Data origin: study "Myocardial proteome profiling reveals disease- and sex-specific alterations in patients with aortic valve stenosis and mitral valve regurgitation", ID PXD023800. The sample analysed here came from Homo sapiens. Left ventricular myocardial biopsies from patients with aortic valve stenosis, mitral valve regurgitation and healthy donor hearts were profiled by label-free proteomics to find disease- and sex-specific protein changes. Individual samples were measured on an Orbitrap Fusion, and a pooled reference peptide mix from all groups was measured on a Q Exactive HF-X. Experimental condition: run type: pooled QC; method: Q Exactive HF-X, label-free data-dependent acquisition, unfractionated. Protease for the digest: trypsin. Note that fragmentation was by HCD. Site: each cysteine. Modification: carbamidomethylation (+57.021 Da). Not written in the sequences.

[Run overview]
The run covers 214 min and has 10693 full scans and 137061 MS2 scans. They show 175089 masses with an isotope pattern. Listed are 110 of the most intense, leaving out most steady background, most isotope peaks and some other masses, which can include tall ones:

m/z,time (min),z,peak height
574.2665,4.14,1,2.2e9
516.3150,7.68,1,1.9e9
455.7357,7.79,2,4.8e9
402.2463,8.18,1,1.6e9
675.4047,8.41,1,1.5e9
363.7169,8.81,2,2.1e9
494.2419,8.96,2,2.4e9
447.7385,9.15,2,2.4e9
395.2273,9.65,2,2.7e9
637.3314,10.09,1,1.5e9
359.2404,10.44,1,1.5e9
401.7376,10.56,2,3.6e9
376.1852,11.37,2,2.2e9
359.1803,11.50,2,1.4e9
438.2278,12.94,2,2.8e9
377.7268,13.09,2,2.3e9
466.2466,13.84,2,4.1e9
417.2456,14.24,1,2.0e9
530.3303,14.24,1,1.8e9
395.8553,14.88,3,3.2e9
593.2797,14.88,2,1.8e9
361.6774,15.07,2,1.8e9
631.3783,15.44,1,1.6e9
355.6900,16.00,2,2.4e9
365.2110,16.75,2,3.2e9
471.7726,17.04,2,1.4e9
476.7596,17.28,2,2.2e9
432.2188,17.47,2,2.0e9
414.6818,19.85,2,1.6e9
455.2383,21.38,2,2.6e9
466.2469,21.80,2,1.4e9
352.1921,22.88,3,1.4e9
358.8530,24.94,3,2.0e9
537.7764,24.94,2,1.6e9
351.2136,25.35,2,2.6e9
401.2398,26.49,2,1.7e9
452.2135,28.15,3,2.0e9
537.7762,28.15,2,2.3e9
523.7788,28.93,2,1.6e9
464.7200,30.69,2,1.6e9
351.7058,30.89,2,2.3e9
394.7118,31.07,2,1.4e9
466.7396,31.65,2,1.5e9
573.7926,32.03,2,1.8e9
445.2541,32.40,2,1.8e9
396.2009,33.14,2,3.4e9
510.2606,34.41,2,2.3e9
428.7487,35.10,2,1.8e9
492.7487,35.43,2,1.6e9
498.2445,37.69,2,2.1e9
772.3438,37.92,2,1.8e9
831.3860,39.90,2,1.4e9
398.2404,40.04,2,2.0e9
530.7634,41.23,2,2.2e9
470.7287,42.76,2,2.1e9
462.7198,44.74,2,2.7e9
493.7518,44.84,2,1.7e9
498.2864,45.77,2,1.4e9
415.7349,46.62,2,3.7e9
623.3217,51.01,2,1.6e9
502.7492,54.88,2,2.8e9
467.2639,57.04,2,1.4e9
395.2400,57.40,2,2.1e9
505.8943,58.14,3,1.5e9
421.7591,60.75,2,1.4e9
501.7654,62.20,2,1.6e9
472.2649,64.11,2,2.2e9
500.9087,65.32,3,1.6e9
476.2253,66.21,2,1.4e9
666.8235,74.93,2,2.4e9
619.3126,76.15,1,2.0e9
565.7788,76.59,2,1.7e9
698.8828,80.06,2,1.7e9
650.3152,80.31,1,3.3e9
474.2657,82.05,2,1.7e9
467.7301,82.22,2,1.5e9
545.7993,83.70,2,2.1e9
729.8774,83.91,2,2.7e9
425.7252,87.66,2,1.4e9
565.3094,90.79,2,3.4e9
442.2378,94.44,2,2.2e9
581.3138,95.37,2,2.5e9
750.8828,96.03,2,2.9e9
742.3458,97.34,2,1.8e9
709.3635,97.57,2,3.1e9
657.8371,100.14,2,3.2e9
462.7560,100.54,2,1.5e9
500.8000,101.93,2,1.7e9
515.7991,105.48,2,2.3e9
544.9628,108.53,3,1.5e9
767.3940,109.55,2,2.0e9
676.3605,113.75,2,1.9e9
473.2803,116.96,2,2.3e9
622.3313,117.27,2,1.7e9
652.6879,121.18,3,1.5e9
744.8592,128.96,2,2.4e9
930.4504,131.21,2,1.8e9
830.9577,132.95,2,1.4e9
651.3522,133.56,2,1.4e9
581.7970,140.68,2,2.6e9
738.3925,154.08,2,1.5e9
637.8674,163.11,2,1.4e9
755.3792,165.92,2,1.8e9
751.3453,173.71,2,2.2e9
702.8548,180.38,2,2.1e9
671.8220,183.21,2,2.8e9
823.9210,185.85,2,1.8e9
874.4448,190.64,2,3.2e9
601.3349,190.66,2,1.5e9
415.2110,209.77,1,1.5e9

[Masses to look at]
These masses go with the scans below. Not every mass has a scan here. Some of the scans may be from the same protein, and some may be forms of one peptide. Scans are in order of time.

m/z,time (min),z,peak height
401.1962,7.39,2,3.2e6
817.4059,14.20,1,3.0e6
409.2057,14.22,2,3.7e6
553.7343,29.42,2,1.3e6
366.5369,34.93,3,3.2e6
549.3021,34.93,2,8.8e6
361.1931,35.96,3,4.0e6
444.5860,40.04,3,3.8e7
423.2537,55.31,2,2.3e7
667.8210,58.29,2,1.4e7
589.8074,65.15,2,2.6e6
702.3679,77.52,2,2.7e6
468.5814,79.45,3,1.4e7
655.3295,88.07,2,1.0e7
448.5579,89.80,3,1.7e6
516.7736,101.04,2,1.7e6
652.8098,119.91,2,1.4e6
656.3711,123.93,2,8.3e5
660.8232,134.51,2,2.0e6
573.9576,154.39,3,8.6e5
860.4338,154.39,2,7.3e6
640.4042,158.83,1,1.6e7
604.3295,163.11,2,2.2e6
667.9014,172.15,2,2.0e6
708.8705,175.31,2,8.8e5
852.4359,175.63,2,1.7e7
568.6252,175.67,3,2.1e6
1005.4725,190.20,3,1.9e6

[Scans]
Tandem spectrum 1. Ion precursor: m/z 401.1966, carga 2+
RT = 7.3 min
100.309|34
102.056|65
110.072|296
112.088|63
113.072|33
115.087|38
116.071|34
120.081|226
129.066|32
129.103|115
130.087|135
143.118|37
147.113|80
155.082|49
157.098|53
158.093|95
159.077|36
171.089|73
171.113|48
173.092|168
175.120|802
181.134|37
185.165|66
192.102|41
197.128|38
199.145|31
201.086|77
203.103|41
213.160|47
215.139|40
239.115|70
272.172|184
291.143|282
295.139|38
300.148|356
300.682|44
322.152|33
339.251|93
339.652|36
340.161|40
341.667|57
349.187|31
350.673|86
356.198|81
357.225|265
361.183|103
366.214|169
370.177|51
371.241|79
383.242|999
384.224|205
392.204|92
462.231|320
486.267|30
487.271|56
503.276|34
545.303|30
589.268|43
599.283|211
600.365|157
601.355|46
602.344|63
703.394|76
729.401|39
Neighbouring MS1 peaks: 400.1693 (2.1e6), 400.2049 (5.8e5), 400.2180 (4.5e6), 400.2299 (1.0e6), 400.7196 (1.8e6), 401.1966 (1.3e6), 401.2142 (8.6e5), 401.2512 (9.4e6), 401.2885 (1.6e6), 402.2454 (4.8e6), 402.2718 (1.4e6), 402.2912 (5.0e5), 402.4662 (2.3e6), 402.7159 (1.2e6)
Shortlist:
  TTHTGER (95%)
Annotated peaks: 175.120 [y1+]; 361.183 [y3+]; 462.231 [y4+]; 599.283 [y5+]; 300.148 [y5++]; 350.673 [y6++]; 203.103 [b2+]; 340.161 [b3+]; 158.093 [y1-NH3+]; 291.143 [y5-H2O++]; 341.667 [y6-H2O++]; 322.152 [b3-H2O+]; 102.056 [imm(E)]; 110.072 [imm(H)]; 112.088 [imm(R-NH3)]

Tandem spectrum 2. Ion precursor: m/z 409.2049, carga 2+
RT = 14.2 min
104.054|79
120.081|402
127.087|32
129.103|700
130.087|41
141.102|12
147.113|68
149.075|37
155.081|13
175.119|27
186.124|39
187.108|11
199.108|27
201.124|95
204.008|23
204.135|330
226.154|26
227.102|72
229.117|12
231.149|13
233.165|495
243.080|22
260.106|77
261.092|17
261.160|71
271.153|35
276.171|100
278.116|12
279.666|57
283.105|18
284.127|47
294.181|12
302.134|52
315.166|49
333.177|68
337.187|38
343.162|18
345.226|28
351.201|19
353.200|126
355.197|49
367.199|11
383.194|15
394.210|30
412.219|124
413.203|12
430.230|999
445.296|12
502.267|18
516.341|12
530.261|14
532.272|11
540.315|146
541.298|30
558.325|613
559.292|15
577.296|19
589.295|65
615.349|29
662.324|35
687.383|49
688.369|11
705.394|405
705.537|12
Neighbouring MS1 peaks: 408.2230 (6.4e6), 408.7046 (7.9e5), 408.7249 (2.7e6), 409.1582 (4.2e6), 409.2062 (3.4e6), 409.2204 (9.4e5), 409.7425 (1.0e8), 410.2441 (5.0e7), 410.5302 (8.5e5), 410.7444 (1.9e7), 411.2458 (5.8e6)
Shortlist:
  EVGQAEGK (90%)
Annotated peaks: 147.113 [y1+]; 204.135 [y2+]; 333.177 [y3+]; 532.272 [y5+]; 589.295 [y6+]; 688.369 [y7+]; 229.117 [b2+]; 129.103 [y1-H2O+]; 130.087 [y1-NH3+]; 186.124 [y2-H2O+]; 187.108 [y2-NH3+]; 315.166 [y3-H2O+]; 201.124 [a2+]

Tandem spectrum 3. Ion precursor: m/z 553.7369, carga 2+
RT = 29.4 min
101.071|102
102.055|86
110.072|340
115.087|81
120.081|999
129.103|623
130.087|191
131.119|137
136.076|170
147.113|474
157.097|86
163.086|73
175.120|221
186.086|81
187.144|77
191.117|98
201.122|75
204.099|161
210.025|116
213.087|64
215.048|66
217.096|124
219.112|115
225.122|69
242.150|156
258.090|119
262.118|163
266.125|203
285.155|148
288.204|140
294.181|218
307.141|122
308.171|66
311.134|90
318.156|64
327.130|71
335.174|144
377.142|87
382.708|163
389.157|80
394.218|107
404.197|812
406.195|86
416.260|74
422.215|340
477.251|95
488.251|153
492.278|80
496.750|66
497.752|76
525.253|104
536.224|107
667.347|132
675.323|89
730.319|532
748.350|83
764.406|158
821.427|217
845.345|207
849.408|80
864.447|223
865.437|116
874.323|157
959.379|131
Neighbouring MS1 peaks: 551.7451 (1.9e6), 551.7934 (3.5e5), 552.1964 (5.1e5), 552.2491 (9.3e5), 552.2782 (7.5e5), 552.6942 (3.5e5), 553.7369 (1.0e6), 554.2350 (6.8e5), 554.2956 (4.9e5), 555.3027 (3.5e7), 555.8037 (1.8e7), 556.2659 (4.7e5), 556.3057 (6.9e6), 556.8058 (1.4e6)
Shortlist:
  FNDPNDPCK (90%)
Annotated peaks: 147.113 [y1+]; 307.141 [y2+]; 404.197 [y3+]; 730.319 [y6+]; 845.345 [y7+]; 959.379 [y8+]; 262.118 [b2+]; 377.142 [b3+]; 129.103 [y1-H2O+]; 130.087 [y1-NH3+]; 327.130 [NDP internal]; 120.081 [imm(F)]

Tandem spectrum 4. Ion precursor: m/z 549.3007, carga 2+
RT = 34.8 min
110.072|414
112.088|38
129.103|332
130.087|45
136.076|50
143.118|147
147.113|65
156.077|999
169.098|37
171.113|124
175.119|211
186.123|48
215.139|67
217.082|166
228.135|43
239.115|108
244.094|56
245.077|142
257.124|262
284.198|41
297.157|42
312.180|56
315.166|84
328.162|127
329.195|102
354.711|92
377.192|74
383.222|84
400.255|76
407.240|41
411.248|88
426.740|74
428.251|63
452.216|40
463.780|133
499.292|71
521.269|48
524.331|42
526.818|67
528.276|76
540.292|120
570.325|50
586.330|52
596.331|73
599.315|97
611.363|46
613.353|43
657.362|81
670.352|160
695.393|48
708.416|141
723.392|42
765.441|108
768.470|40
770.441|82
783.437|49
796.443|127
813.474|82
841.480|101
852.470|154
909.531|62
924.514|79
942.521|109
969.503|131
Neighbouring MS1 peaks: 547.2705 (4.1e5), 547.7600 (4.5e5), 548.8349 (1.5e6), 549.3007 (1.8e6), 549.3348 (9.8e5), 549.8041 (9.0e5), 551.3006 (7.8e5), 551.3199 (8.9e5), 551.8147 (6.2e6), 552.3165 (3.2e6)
Shortlist:
  KGEIAASIATH (99%)
Annotated peaks: 156.077 [y1+]; 257.124 [y2+]; 328.162 [y3+]; 528.276 [y5+]; 599.315 [y6+]; 670.352 [y7+]; 783.437 [y8+]; 969.503 [y10+]; 186.123 [b2+]; 315.166 [b3+]; 428.251 [b4+]; 499.292 [b5+]; 570.325 [b6+]; 657.362 [b7+]; 770.441 [b8+]; 841.480 [b9+]; 942.521 [b10+]; 239.115 [y2-H2O+]; 169.098 [b2-NH3+]; 297.157 [b3-H2O+]; 924.514 [b10-H2O+]; 400.255 [a4+]; 540.292 [precursor-H2O++]; 110.072 [imm(H)]

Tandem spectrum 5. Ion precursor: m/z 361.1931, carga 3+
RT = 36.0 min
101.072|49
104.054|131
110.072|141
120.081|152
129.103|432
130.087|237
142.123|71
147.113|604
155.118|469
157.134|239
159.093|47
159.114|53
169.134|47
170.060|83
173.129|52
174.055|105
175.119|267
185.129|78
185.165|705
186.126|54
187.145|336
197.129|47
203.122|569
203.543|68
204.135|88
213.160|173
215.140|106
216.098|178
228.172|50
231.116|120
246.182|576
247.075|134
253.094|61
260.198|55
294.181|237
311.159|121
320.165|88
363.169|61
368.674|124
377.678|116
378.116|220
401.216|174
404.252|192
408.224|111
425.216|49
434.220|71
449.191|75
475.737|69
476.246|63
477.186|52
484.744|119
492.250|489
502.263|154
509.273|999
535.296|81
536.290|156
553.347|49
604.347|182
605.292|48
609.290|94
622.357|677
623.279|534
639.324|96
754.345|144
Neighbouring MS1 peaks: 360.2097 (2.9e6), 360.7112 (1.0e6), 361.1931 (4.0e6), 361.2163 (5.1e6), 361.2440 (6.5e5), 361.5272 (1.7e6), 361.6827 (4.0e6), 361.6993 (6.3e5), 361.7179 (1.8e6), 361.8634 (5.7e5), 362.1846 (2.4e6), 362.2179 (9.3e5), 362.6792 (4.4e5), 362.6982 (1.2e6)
Shortlist:
  LTIDHTPER (99%)
Annotated peaks: 175.119 [y1+]; 401.216 [y3+]; 502.263 [y4+]; 639.324 [y5+]; 320.165 [y5++]; 754.345 [y6+]; 377.678 [y6++]; 434.220 [y7++]; 484.744 [y8++]; 215.140 [b2+]; 311.159 [y5-H2O++]; 368.674 [y6-H2O++]; 425.216 [y7-H2O++]; 475.737 [y8-H2O++]; 197.129 [b2-H2O+]; 187.145 [a2+]; 110.072 [imm(H)]

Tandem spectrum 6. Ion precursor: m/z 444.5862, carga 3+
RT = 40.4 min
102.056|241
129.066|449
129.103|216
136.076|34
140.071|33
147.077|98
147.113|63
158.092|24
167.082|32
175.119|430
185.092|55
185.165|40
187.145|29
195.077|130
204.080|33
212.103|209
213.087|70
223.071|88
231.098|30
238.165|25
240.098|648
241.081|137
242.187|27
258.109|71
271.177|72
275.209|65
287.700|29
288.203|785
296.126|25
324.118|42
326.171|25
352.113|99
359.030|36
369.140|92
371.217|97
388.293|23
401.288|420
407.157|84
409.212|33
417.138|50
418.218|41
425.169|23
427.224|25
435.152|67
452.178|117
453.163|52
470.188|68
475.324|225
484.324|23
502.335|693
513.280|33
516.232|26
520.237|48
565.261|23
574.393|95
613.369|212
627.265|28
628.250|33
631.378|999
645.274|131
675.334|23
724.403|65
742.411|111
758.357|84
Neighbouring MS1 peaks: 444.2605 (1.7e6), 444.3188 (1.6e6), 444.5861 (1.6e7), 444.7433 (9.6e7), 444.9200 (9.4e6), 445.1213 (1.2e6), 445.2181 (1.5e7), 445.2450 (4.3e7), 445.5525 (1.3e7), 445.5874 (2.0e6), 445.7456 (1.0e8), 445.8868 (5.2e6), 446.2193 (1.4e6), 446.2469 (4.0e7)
Shortlist:
  RLGMGEGGVSKLK (35%)
Annotated peaks: 147.113 [y1+]; 388.293 [y3+]; 475.324 [y4+]; 238.165 [y4++]; 574.393 [y5+]; 287.700 [y5++]; 758.357 [b8+]; 129.103 [y1-H2O+]; 242.187 [y2-H2O+]; 102.056 [imm(E)]

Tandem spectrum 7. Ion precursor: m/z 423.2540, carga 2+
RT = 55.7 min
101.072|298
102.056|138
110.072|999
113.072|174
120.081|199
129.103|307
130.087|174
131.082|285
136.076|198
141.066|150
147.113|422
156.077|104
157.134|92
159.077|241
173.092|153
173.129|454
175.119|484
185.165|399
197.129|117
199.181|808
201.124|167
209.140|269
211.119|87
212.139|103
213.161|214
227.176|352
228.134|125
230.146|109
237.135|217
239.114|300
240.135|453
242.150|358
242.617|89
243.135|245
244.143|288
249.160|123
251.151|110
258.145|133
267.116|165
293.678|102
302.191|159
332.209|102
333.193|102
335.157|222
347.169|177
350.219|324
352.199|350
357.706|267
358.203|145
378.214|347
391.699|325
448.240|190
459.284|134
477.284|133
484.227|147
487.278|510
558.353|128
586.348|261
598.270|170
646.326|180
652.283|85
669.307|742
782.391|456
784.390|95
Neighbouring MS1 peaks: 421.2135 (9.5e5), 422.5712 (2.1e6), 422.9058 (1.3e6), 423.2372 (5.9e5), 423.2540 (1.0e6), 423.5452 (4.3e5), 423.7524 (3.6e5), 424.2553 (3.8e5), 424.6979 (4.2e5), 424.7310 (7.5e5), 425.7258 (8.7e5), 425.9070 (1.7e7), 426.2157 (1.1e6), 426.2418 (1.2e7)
Shortlist:
  HVLHVQL (85%)
Annotated peaks: 237.135 [b2+]; 350.219 [b3+]; 487.278 [b4+]; 244.143 [b4++]; 586.348 [b5+]; 293.678 [b5++]; 357.706 [b6++]; 242.150 [y2-H2O+]; 243.135 [y2-NH3+]; 240.135 [y4-NH3++]; 332.209 [b3-H2O+]; 209.140 [a2+]; 459.284 [a4+]; 558.353 [a5+]; 101.072 [imm(Q)]; 110.072 [imm(H)]

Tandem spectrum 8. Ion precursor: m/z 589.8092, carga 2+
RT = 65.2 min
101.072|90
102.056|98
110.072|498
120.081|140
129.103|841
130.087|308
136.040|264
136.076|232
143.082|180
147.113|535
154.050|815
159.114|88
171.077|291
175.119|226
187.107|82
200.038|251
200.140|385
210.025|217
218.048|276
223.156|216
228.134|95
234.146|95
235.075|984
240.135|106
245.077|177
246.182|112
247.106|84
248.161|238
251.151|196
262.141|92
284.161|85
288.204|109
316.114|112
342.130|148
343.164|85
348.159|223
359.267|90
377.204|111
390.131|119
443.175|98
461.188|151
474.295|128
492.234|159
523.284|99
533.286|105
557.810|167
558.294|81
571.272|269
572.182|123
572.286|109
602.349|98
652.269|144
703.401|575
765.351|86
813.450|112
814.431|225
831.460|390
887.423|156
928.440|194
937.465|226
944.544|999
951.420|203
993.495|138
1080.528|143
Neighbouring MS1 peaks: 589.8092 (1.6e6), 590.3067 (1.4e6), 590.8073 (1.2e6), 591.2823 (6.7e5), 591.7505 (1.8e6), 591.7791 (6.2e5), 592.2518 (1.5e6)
Shortlist:
  SM[Oxidation]LQTQDLVK (99%)
Annotated peaks: 147.113 [y1+]; 246.182 [y2+]; 359.267 [y3+]; 474.295 [y4+]; 602.349 [y5+]; 703.401 [y6+]; 831.460 [y7+]; 944.544 [y8+]; 235.075 [b2+]; 348.159 [b3+]; 129.103 [y1-H2O+]; 130.087 [y1-NH3+]; 813.450 [y7-H2O+]; 814.431 [y7-NH3+]; 171.077 [b2-CH4SO+]; 284.161 [b3-CH4SO+]; 557.810 [precursor-CH4SO++]; 101.072 [imm(Q)]

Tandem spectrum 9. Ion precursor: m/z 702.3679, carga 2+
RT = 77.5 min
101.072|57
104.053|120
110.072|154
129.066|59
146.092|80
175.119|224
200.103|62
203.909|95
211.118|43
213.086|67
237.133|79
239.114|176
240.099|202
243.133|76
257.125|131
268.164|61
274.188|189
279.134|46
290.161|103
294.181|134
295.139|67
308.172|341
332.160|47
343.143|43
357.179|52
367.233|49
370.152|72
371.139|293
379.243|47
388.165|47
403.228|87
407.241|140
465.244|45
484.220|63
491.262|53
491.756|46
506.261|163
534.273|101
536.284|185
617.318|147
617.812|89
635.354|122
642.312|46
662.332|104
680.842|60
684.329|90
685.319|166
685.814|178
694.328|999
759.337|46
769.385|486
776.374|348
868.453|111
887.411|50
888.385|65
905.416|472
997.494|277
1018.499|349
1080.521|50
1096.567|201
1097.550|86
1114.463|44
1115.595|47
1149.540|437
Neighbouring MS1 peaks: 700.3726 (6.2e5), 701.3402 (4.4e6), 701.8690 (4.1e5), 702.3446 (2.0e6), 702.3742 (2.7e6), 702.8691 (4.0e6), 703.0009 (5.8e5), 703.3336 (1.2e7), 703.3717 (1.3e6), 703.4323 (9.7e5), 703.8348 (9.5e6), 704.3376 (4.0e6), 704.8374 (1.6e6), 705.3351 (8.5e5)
Shortlist:
  GIHVEVPPAEAER (99%)
Annotated peaks: 175.119 [y1+]; 769.385 [y7+]; 868.453 [y8+]; 997.494 [y9+]; 1096.567 [y10+]; 617.318 [y11++]; 308.172 [b3+]; 407.241 [b4+]; 536.284 [b5+]; 635.354 [b6+]; 290.161 [b3-H2O+]; 379.243 [a4+]; 294.181 [VPP internal]; 465.244 [HVEV internal]; 110.072 [imm(H)]
Probable second peptide in the scan: QQMLENQMEVR (2+), giving 257.125 [b2+]; 274.188 [y2+]; 388.165 [b3+]; 403.228 [y3+]; 534.273 [y4+]; 662.332 [y5+]; 776.374 [y6+]; 905.416 [y7+]; 1018.499 [y8+]; 1149.540 [y9+]

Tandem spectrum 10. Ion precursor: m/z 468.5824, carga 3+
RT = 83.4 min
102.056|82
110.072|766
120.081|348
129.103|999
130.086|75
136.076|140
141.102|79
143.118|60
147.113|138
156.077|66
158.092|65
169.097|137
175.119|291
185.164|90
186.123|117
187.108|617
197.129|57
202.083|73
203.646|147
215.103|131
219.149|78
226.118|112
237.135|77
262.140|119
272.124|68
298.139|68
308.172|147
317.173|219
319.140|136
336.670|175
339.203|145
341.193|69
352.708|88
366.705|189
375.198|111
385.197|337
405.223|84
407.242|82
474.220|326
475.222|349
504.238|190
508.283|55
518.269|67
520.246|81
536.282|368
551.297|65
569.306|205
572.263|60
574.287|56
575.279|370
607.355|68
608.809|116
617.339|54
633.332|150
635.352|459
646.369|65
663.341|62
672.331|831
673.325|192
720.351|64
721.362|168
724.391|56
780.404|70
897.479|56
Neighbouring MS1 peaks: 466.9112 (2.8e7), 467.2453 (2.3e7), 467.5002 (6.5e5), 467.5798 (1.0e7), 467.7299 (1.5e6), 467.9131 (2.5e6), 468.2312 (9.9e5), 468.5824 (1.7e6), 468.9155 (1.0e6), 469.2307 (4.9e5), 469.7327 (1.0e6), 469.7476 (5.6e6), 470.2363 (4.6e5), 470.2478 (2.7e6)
Same neutral mass as scan 9, at another charge, but 6 min later. The peaks in common include that scan's b3+, b4+, b5+, b6+ and y1+.
Shortlist:
  GIHVEVPPAEAER (99%)
Annotated peaks: 175.119 [y1+]; 375.198 [y3+]; 504.238 [y4+]; 575.279 [y5+]; 672.331 [y6+]; 336.670 [y6++]; 385.197 [y7++]; 308.172 [b3+]; 407.242 [b4+]; 536.282 [b5+]; 635.352 [b6+]; 366.705 [b7++]; 158.092 [y1-NH3+]; 608.809 [y11-NH3++]; 518.269 [b5-H2O+]; 617.339 [b6-H2O+]; 143.118 [a2+]; 607.355 [a6+]; 141.102 [PA-CO internal]; 169.097 [PA internal]; 197.129 [VP internal]; 237.135 [HV internal]; 272.124 [AEA internal]; 298.139 [PAE internal]; 102.056 [imm(E)]; 110.072 [imm(H)]

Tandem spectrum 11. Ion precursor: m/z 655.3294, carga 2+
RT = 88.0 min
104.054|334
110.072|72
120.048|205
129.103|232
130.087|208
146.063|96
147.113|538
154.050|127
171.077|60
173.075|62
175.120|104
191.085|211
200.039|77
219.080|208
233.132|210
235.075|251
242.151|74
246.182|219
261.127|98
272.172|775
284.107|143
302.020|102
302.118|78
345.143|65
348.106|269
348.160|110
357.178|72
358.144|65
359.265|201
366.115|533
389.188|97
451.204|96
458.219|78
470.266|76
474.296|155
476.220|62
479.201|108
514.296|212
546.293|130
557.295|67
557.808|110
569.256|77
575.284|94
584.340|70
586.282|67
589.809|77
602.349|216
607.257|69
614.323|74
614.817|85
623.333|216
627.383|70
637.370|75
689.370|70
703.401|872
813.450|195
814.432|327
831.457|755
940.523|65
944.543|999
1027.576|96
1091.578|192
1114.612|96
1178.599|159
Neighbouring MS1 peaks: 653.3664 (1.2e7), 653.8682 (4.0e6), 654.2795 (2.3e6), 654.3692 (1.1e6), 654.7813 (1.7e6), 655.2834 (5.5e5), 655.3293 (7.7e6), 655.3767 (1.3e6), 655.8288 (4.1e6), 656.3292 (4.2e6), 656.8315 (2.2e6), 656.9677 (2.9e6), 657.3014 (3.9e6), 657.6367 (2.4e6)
Relative to scan 8, this peptide measures about 131.04 Da heavier. Recurring here: scan 8's y1+, y2+, y3+, y4+, y5+, y6+, y7+ and y8+. Moved by the same mass: that scan's b2+ to 366.115 (b3+ here), b3+ to 479.201 (b4+ here).
Shortlist:
  MSM[Oxidation]LQTQDLVK (99%)
Annotated peaks: 147.113 [y1+]; 246.182 [y2+]; 359.265 [y3+]; 474.296 [y4+]; 602.349 [y5+]; 703.401 [y6+]; 831.457 [y7+]; 944.543 [y8+]; 1091.578 [y9+]; 546.293 [y9++]; 589.809 [y10++]; 219.080 [b2+]; 366.115 [b3+]; 479.201 [b4+]; 607.257 [b5+]; 129.103 [y1-H2O+]; 130.087 [y1-NH3+]; 584.340 [y5-H2O+]; 813.450 [y7-H2O+]; 814.432 [y7-NH3+]; 1027.576 [y9-CH4SO+]; 514.296 [y9-CH4SO++]; 1114.612 [y10-CH4SO+]; 557.808 [y10-CH4SO++]; 302.118 [b3-CH4SO+]; 348.106 [b3-H2O+]; 191.085 [a2+]; 451.204 [a4+]; 623.333 [precursor-CH4SO++]; 233.132 [M[Oxidation]L-CO internal]; 235.075 [SM[Oxidation] internal]; 242.151 [LQ internal]; 261.127 [M[Oxidation]L internal]; 345.143 [TQD internal]; 348.160 [SM[Oxidation]L internal]; 357.178 [QDL internal]; 389.188 [M[Oxidation]LQ internal]; 476.220 [SM[Oxidation]LQ internal]; 104.054 [imm(M)]

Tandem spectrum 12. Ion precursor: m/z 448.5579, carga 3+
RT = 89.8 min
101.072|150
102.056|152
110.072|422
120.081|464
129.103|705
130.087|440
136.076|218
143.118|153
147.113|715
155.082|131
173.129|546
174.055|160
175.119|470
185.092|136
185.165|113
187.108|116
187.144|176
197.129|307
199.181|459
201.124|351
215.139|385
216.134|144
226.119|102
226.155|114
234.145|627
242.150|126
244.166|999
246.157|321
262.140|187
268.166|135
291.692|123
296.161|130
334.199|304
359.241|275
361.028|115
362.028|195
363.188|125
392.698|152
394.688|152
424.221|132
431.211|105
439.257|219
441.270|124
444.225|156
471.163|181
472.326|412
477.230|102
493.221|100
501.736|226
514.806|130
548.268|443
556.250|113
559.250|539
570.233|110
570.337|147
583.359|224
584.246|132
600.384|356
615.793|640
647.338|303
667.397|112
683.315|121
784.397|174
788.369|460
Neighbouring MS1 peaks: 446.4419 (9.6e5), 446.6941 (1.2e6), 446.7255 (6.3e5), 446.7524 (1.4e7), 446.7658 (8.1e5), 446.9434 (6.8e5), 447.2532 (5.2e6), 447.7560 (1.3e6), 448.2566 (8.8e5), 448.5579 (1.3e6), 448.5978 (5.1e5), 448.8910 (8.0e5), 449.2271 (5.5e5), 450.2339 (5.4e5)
Shortlist:
  ILDW[Dioxidation]HVANTDK (90%)
Annotated peaks: 147.113 [y1+]; 262.140 [y2+]; 363.188 [y3+]; 477.230 [y4+]; 548.268 [y5+]; 647.338 [y6+]; 784.397 [y7+]; 392.698 [y7++]; 501.736 [y8++]; 559.250 [y9++]; 615.793 [y10++]; 129.103 [y1-H2O+]; 130.087 [y1-NH3+]; 493.221 [y8-NH3++]; 199.181 [a2+]; 471.163 [DW[Dioxidation]H internal]; 570.233 [DW[Dioxidation]HV internal]; 584.246 [LDW[Dioxidation]H internal]; 110.072 [imm(H)]

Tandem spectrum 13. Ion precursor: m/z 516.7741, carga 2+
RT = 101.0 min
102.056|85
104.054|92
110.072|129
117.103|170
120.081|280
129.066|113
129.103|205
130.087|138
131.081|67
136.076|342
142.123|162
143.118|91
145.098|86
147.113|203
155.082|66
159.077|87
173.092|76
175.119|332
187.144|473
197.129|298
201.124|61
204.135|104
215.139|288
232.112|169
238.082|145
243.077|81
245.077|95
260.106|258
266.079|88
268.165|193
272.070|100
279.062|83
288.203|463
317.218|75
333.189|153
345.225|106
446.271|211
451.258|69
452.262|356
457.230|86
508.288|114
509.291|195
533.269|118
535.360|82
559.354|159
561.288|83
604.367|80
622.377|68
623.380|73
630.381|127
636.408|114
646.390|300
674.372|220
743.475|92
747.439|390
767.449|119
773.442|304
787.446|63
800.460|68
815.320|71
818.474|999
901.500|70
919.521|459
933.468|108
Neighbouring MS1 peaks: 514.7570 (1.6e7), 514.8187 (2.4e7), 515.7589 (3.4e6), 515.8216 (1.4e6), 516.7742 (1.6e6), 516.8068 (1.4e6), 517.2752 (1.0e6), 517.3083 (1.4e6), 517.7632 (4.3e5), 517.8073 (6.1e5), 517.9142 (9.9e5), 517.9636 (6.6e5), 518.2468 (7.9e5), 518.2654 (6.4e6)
Shortlist:
  VCVIDEIGK (90%)
Annotated peaks: 147.113 [y1+]; 204.135 [y2+]; 317.218 [y3+]; 561.288 [y5+]; 674.372 [y6+]; 773.442 [y7+]; 933.468 [y8+]; 260.106 [b2+]; 129.103 [y1-H2O+]; 130.087 [y1-NH3+]; 232.112 [a2+]; 102.056 [imm(E)]

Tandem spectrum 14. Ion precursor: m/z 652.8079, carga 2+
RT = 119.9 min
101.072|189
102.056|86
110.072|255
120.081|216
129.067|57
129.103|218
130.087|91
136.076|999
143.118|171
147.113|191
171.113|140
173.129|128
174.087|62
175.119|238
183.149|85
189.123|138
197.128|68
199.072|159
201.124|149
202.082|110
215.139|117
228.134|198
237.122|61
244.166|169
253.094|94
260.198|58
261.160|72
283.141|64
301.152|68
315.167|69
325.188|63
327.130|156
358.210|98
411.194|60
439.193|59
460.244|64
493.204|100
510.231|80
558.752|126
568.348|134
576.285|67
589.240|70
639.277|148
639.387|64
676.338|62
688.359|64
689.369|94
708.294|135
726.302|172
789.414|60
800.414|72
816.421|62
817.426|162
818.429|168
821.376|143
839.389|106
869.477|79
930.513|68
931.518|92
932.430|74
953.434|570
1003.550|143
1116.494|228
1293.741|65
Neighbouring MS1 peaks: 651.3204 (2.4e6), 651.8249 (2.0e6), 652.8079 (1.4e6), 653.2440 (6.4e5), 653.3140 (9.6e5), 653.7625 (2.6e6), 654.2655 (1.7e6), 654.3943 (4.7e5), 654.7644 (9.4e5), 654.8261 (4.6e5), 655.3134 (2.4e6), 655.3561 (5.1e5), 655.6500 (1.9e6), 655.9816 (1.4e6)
Shortlist:
  DHSVAESLNYVA (99%)
Annotated peaks: 189.123 [y2+]; 253.094 [b2+]; 439.193 [b4+]; 510.231 [b5+]; 639.277 [b6+]; 726.302 [b7+]; 839.389 [b8+]; 953.434 [b9+]; 1116.494 [b10+]; 558.752 [b10++]; 171.113 [y2-H2O+]; 708.294 [b7-H2O+]; 821.376 [b8-H2O+]; 411.194 [b8-H2O++]; 315.167 [SLN internal]; 102.056 [imm(E)]; 110.072 [imm(H)]; 136.076 [imm(Y)]

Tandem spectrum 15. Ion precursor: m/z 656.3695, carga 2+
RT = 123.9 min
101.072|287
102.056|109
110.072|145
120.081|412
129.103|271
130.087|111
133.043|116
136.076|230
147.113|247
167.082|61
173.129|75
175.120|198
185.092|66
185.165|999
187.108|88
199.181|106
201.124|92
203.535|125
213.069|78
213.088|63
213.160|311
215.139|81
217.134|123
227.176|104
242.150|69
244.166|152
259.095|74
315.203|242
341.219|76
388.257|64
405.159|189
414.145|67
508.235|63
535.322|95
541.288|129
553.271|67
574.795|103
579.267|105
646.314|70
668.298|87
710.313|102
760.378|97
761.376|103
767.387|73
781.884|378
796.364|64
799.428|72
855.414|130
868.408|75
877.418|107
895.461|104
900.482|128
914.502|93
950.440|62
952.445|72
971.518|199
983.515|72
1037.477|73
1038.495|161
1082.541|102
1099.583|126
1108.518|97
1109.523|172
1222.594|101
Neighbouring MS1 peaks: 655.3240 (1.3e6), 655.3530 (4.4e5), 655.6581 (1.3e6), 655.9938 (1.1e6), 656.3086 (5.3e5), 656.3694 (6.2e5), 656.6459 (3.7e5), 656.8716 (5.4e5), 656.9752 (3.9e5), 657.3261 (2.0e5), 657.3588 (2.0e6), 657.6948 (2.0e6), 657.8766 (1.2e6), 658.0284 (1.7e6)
Shortlist:
  VIQATTYFLQK (99%)
Annotated peaks: 147.113 [y1+]; 388.257 [y3+]; 535.322 [y4+]; 799.428 [y6+]; 900.482 [y7+]; 971.518 [y8+]; 1099.583 [y9+]; 213.160 [b2+]; 341.219 [b3+]; 129.103 [y1-H2O+]; 130.087 [y1-NH3+]; 1082.541 [y9-NH3+]; 541.288 [y9-H2O++]; 185.165 [a2+]; 101.072 [imm(Q)]; 120.081 [imm(F)]; 136.076 [imm(Y)]

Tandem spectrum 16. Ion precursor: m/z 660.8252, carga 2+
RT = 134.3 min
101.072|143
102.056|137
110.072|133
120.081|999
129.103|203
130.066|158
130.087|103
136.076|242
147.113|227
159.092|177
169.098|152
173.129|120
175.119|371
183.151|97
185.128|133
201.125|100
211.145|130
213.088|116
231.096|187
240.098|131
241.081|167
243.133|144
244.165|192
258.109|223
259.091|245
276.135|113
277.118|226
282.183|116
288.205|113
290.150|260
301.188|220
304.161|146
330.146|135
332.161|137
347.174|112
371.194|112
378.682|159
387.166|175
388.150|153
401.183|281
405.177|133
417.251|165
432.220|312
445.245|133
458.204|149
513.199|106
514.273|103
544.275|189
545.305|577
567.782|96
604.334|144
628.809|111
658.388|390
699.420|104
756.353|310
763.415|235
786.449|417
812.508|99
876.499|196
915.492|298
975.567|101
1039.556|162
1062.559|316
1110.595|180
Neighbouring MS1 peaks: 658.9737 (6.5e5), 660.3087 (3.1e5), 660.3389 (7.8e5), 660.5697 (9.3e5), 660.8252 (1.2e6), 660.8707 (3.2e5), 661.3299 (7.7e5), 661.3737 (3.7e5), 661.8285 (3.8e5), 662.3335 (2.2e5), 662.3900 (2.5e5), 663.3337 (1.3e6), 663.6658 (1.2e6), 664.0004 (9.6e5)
Shortlist:
  EEFEQILQER (99%)
Annotated peaks: 175.119 [y1+]; 304.161 [y2+]; 432.220 [y3+]; 545.305 [y4+]; 658.388 [y5+]; 786.449 [y6+]; 915.492 [y7+]; 1062.559 [y8+]; 259.091 [b2+]; 241.081 [b2-H2O+]; 388.150 [b3-H2O+]; 102.056 [a1+]; 231.096 [a2+]; 371.194 [EQI internal]; 387.166 [FEQ-H2O internal]; 405.177 [FEQ internal]; 101.072 [imm(Q)]; 120.081 [imm(F)]
Probable second peptide in the scan: LPAYLTIQM[Oxidation]VR (2+), giving 211.145 [b2+]; 282.183 [b3+]; 445.245 [b4+]; 763.415 [y6+]; 876.499 [y7+]; 1039.556 [y8+]; 1110.595 [y9+]

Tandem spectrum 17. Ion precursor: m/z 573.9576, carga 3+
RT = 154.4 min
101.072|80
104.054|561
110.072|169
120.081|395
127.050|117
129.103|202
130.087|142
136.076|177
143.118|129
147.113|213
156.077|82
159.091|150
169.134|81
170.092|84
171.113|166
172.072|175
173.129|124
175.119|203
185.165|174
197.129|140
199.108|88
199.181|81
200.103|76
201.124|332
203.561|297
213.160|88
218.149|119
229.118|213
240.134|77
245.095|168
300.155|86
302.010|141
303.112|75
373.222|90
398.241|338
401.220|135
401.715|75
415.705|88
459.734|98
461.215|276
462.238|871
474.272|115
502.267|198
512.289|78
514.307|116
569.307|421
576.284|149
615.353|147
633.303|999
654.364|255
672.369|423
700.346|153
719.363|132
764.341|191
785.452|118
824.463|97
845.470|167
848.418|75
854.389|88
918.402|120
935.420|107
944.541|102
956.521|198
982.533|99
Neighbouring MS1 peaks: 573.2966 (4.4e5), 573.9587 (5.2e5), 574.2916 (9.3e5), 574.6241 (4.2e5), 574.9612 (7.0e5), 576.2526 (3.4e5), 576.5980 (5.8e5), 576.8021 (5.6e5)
Shortlist:
  TPVGFIGLGNMGNPM[Oxidation]AK (99%)
Annotated peaks: 147.113 [y1+]; 218.149 [y2+]; 462.238 [y4+]; 576.284 [y5+]; 633.303 [y6+]; 764.341 [y7+]; 935.420 [y9+]; 199.108 [b2+]; 502.267 [b5+]; 615.353 [b6+]; 672.369 [b7+]; 785.452 [b8+]; 956.521 [b10+]; 129.103 [y1-H2O+]; 130.087 [y1-NH3+]; 201.124 [y2-NH3+]; 398.241 [y4-CH4SO+]; 569.307 [y6-CH4SO+]; 700.346 [y7-CH4SO+]; 654.364 [b7-H2O+]; 824.463 [b9-H2O+]; 171.113 [a2+]; 474.272 [a5+]; 169.134 [PV-CO internal]; 172.072 [GN internal]; 197.129 [PV internal]; 245.095 [PM[Oxidation] internal]; 303.112 [GNM internal]; 401.220 [PVGF internal]; 104.054 [imm(M)]; 120.081 [imm(F)]

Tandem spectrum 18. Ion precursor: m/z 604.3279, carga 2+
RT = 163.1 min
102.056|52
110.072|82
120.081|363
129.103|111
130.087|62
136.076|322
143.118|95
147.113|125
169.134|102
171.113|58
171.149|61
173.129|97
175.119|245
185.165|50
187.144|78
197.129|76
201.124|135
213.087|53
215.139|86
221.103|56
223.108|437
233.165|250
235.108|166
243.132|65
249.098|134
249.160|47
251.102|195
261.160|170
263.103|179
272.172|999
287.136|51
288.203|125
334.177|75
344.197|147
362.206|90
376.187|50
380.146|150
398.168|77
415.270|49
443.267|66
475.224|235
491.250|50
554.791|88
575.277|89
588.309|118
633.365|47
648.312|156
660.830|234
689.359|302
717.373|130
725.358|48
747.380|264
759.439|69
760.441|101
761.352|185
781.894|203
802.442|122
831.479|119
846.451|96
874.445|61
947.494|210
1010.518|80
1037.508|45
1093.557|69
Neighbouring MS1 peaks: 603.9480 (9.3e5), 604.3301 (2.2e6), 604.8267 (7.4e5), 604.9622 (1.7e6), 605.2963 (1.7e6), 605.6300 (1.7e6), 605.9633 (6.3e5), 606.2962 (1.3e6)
Shortlist:
  LFTVVAW[Trp->Kynurenin]DPR (85%)
Annotated peaks: 175.119 [y1+]; 272.172 [y2+]; 648.312 [y5+]; 747.380 [y6+]; 846.451 [y7+]; 947.494 [y8+]; 261.160 [b2+]; 362.206 [b3+]; 344.197 [b3-H2O+]; 443.267 [b4-H2O+]; 233.165 [a2+]; 120.081 [imm(F)]

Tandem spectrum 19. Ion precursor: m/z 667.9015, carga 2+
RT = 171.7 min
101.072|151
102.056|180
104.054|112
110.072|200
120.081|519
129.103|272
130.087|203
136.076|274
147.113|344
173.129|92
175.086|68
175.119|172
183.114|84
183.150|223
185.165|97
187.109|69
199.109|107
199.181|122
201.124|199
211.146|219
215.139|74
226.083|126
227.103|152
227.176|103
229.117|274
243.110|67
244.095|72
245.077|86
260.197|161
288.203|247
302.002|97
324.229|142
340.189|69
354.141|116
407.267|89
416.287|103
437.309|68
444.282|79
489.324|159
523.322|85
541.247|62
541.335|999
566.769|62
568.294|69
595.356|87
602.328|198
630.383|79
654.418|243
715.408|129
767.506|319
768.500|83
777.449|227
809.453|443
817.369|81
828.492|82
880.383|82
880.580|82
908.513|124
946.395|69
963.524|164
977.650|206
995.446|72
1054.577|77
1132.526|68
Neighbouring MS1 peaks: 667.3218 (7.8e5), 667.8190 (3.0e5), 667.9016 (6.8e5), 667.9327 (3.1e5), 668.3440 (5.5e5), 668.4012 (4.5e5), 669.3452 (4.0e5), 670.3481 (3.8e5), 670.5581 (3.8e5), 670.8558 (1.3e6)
Shortlist:
  IDEPILLPPSIK (99%)
Annotated peaks: 147.113 [y1+]; 260.197 [y2+]; 444.282 [y4+]; 541.335 [y5+]; 654.418 [y6+]; 767.506 [y7+]; 880.580 [y8+]; 977.650 [y9+]; 489.324 [y9++]; 229.117 [b2+]; 568.294 [b5+]; 129.103 [y1-H2O+]; 130.087 [y1-NH3+]; 523.322 [y5-H2O+]; 201.124 [a2+]; 324.229 [PIL internal]; 340.189 [EPI internal]; 437.309 [PILL internal]; 102.056 [imm(E)]
Probable second peptide in the scan: GGHFAAFEEPELLAQDIR (3+), giving 175.119 [y1+]; 288.203 [y2+]; 602.328 [y5+]; 715.408 [y6+]; 817.369 [b8+]; 828.492 [y7+]

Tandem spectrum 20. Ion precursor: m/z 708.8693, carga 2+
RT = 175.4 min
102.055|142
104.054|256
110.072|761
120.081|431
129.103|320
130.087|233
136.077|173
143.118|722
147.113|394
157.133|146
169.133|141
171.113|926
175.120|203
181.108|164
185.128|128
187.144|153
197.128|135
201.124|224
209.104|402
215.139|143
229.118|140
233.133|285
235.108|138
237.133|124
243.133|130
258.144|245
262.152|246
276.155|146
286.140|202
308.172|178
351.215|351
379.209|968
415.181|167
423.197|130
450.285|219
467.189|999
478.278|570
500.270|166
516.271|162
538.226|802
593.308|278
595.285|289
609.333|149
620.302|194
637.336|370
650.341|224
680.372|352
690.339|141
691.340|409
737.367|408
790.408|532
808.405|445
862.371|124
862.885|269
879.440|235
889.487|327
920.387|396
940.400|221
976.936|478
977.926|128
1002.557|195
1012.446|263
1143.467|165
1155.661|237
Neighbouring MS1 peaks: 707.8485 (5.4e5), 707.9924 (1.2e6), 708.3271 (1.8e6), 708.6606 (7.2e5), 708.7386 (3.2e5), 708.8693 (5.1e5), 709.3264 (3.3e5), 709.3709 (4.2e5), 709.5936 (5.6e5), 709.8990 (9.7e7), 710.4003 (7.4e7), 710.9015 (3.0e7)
Shortlist:
  DGIELVVASVGDSR (90%)
Annotated peaks: 175.120 [y1+]; 262.152 [y2+]; 620.302 [y6+]; 691.340 [y7+]; 790.408 [y8+]; 1002.557 [y10+]; 286.140 [b3+]; 415.181 [b4+]; 258.144 [a3+]; 102.055 [imm(E)]

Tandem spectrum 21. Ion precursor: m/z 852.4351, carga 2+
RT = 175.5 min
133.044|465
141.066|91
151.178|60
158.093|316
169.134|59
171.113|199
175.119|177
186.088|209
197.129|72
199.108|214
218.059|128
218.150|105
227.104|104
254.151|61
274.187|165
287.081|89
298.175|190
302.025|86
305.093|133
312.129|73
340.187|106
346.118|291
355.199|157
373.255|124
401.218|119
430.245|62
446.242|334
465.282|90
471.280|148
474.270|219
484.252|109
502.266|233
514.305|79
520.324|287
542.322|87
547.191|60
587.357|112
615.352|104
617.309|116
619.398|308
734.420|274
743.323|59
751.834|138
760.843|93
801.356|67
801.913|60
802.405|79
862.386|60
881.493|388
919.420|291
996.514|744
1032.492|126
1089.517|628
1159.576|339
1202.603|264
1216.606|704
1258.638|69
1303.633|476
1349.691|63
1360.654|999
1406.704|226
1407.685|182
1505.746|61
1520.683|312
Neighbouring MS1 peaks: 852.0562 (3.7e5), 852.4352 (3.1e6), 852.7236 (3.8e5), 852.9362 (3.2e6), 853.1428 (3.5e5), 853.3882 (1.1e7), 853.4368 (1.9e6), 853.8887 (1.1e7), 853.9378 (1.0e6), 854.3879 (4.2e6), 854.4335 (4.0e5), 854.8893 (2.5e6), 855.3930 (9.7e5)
Compared with scan 17, the neutral mass is about 16.00 Da lighter. Shared peaks include scan 17's b2+, b5+, b6+ and y2+. Shifted by that mass: that scan's y4+ to 446.242, y6+ to 617.309, y9+ to 919.420.
Shortlist:
  TPVGFIGLGNMGNPMAK (99%)
Annotated peaks: 218.150 [y2+]; 446.242 [y4+]; 617.309 [y6+]; 862.386 [y8+]; 919.420 [y9+]; 1032.492 [y10+]; 1089.517 [y11+]; 1202.603 [y12+]; 1349.691 [y13+]; 1406.704 [y14+]; 1505.746 [y15+]; 801.913 [y16++]; 199.108 [b2+]; 298.175 [b3+]; 355.199 [b4+]; 502.266 [b5+]; 615.352 [b6+]; 1258.638 [b13+]; 484.252 [b5-H2O+]; 171.113 [a2+]; 474.270 [a5+]; 587.357 [a6+]; 254.151 [PVG internal]; 401.218 [PVGF internal]; 514.305 [PVGFI internal]
Probable second peptide in the scan: NACGSGYDFDVFVVR (2+), giving 175.119 [y1+]; 186.088 [b2+]; 274.187 [y2+]; 346.118 [b3+]; 373.255 [y3+]; 520.324 [y4+]; 547.191 [b6+]; 619.398 [y5+]; 734.420 [y6+]; 881.493 [y7+]; 996.514 [y8+]; 1159.576 [y9+]; 1216.606 [y10+]; 1303.633 [y11+]; 1360.654 [y12+]; 1520.683 [y13+]

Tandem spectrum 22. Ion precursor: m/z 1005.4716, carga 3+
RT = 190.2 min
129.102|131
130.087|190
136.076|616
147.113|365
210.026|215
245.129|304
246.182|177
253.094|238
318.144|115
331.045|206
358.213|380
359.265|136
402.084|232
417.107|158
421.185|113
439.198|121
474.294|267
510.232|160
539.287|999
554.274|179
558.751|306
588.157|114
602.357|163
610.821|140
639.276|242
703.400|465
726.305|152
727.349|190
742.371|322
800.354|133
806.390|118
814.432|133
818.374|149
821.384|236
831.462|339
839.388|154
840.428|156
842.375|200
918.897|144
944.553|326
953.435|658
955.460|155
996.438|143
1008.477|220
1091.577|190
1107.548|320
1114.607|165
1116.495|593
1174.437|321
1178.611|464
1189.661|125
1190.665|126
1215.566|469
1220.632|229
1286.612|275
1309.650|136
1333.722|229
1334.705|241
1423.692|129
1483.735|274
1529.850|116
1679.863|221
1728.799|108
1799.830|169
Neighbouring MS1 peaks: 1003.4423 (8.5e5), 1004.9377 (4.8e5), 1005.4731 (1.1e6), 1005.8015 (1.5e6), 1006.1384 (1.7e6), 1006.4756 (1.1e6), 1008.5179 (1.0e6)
Relative to scan 11, the neutral mass is about 1704.75 Da heavier. The peaks in common include that scan's y2+, y3+, y4+, y5+, y6+, y7+, y8+ and y9+.
Shortlist:
  DHSVAESLNYVASW[Dioxidation]NMSM[Oxidation]LQTQDLVK (85%)
Annotated peaks: 147.113 [y1+]; 246.182 [y2+]; 359.265 [y3+]; 474.294 [y4+]; 602.357 [y5+]; 703.400 [y6+]; 831.462 [y7+]; 944.553 [y8+]; 1091.577 [y9+]; 1178.611 [y10+]; 1309.650 [y11+]; 1423.692 [y12+]; 821.384 [y13++]; 1728.799 [y14+]; 1799.830 [y15+]; 253.094 [b2+]; 439.198 [b4+]; 510.232 [b5+]; 639.276 [b6+]; 726.305 [b7+]; 839.388 [b8+]; 953.435 [b9+]; 1116.495 [b10+]; 558.751 [b10++]; 1215.566 [b11+]; 1286.612 [b12+]; 918.897 [b16++]; 129.102 [y1-H2O+]; 130.087 [y1-NH3+]; 814.432 [y7-NH3+]; 1114.607 [y10-CH4SO+]; 421.185 [b4-H2O+]; 136.076 [imm(Y)]

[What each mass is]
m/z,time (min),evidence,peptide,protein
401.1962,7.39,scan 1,TTHTGER,SCO1
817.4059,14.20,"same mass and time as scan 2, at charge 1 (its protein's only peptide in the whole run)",EVGQAEGK,XK (rests on one peptide)
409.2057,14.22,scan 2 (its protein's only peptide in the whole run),EVGQAEGK,XK (rests on one peptide)
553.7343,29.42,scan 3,FNDPNDPCK,SUPV3L1
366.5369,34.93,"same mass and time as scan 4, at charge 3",KGEIAASIATH,SCO1
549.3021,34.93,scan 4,KGEIAASIATH,SCO1
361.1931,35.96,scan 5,LTIDHTPER,PPM1K
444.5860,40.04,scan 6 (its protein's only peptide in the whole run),RLGMGEGGVSKLK (only a guess),"RPS6KL1, if the peptide is right (rests on one peptide)"
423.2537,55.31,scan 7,HVLHVQL,ECH1
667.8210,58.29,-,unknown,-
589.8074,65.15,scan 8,SM[Oxidation]LQTQDLVK,ECH1
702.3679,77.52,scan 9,GIHVEVPPAEAER,ETFB
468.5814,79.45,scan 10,GIHVEVPPAEAER,ETFB
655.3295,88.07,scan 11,MSM[Oxidation]LQTQDLVK,ECH1
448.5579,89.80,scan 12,ILDW[Dioxidation]HVANTDK,TALDO1
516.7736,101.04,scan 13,VCVIDEIGK,NTPCR
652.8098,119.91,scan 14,DHSVAESLNYVA,ECH1
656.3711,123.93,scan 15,VIQATTYFLQK,FNTB
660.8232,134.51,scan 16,EEFEQILQER,RILP
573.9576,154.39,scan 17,TPVGFIGLGNMGNPM[Oxidation]AK,HIBADH
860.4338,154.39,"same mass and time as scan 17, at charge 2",TPVGFIGLGNMGNPM[Oxidation]AK,HIBADH
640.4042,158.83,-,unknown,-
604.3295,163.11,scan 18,LFTVVAW[Trp->Kynurenin]DPR,BPHL
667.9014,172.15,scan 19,IDEPILLPPSIK,PPM1K
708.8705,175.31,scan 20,DGIELVVASVGDSR,PPM1K
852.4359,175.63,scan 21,TPVGFIGLGNMGNPMAK,HIBADH
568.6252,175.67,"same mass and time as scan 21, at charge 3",TPVGFIGLGNMGNPMAK,HIBADH
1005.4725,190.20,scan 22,DHSVAESLNYVASW[Dioxidation]NMSM[Oxidation]LQTQDLVK,ECH1

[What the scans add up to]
- Scans 1 and 4: 2 peptides of Protein SCO1 homolog, mitochondrial (SCO1, O75880). These scans cover residues 143-149 and 283-293 of its 301 residues.
- Scans 5, 19 and 20: 3 peptides of Protein phosphatase Mn(2+)-dependent 1K (PPM1K, Q8N3J5). These scans cover residues 71-82, 197-210 and 222-230 of its 372 residues.
- Scans 7, 8, 11, 14 and 22: 5 peptides of Delta(3,5)-Delta(2,4)-dienoyl-CoA isomerase, mitochondrial (ECH1, Q13011). These scans cover residues 66-72 and 284-309 of its 328 residues.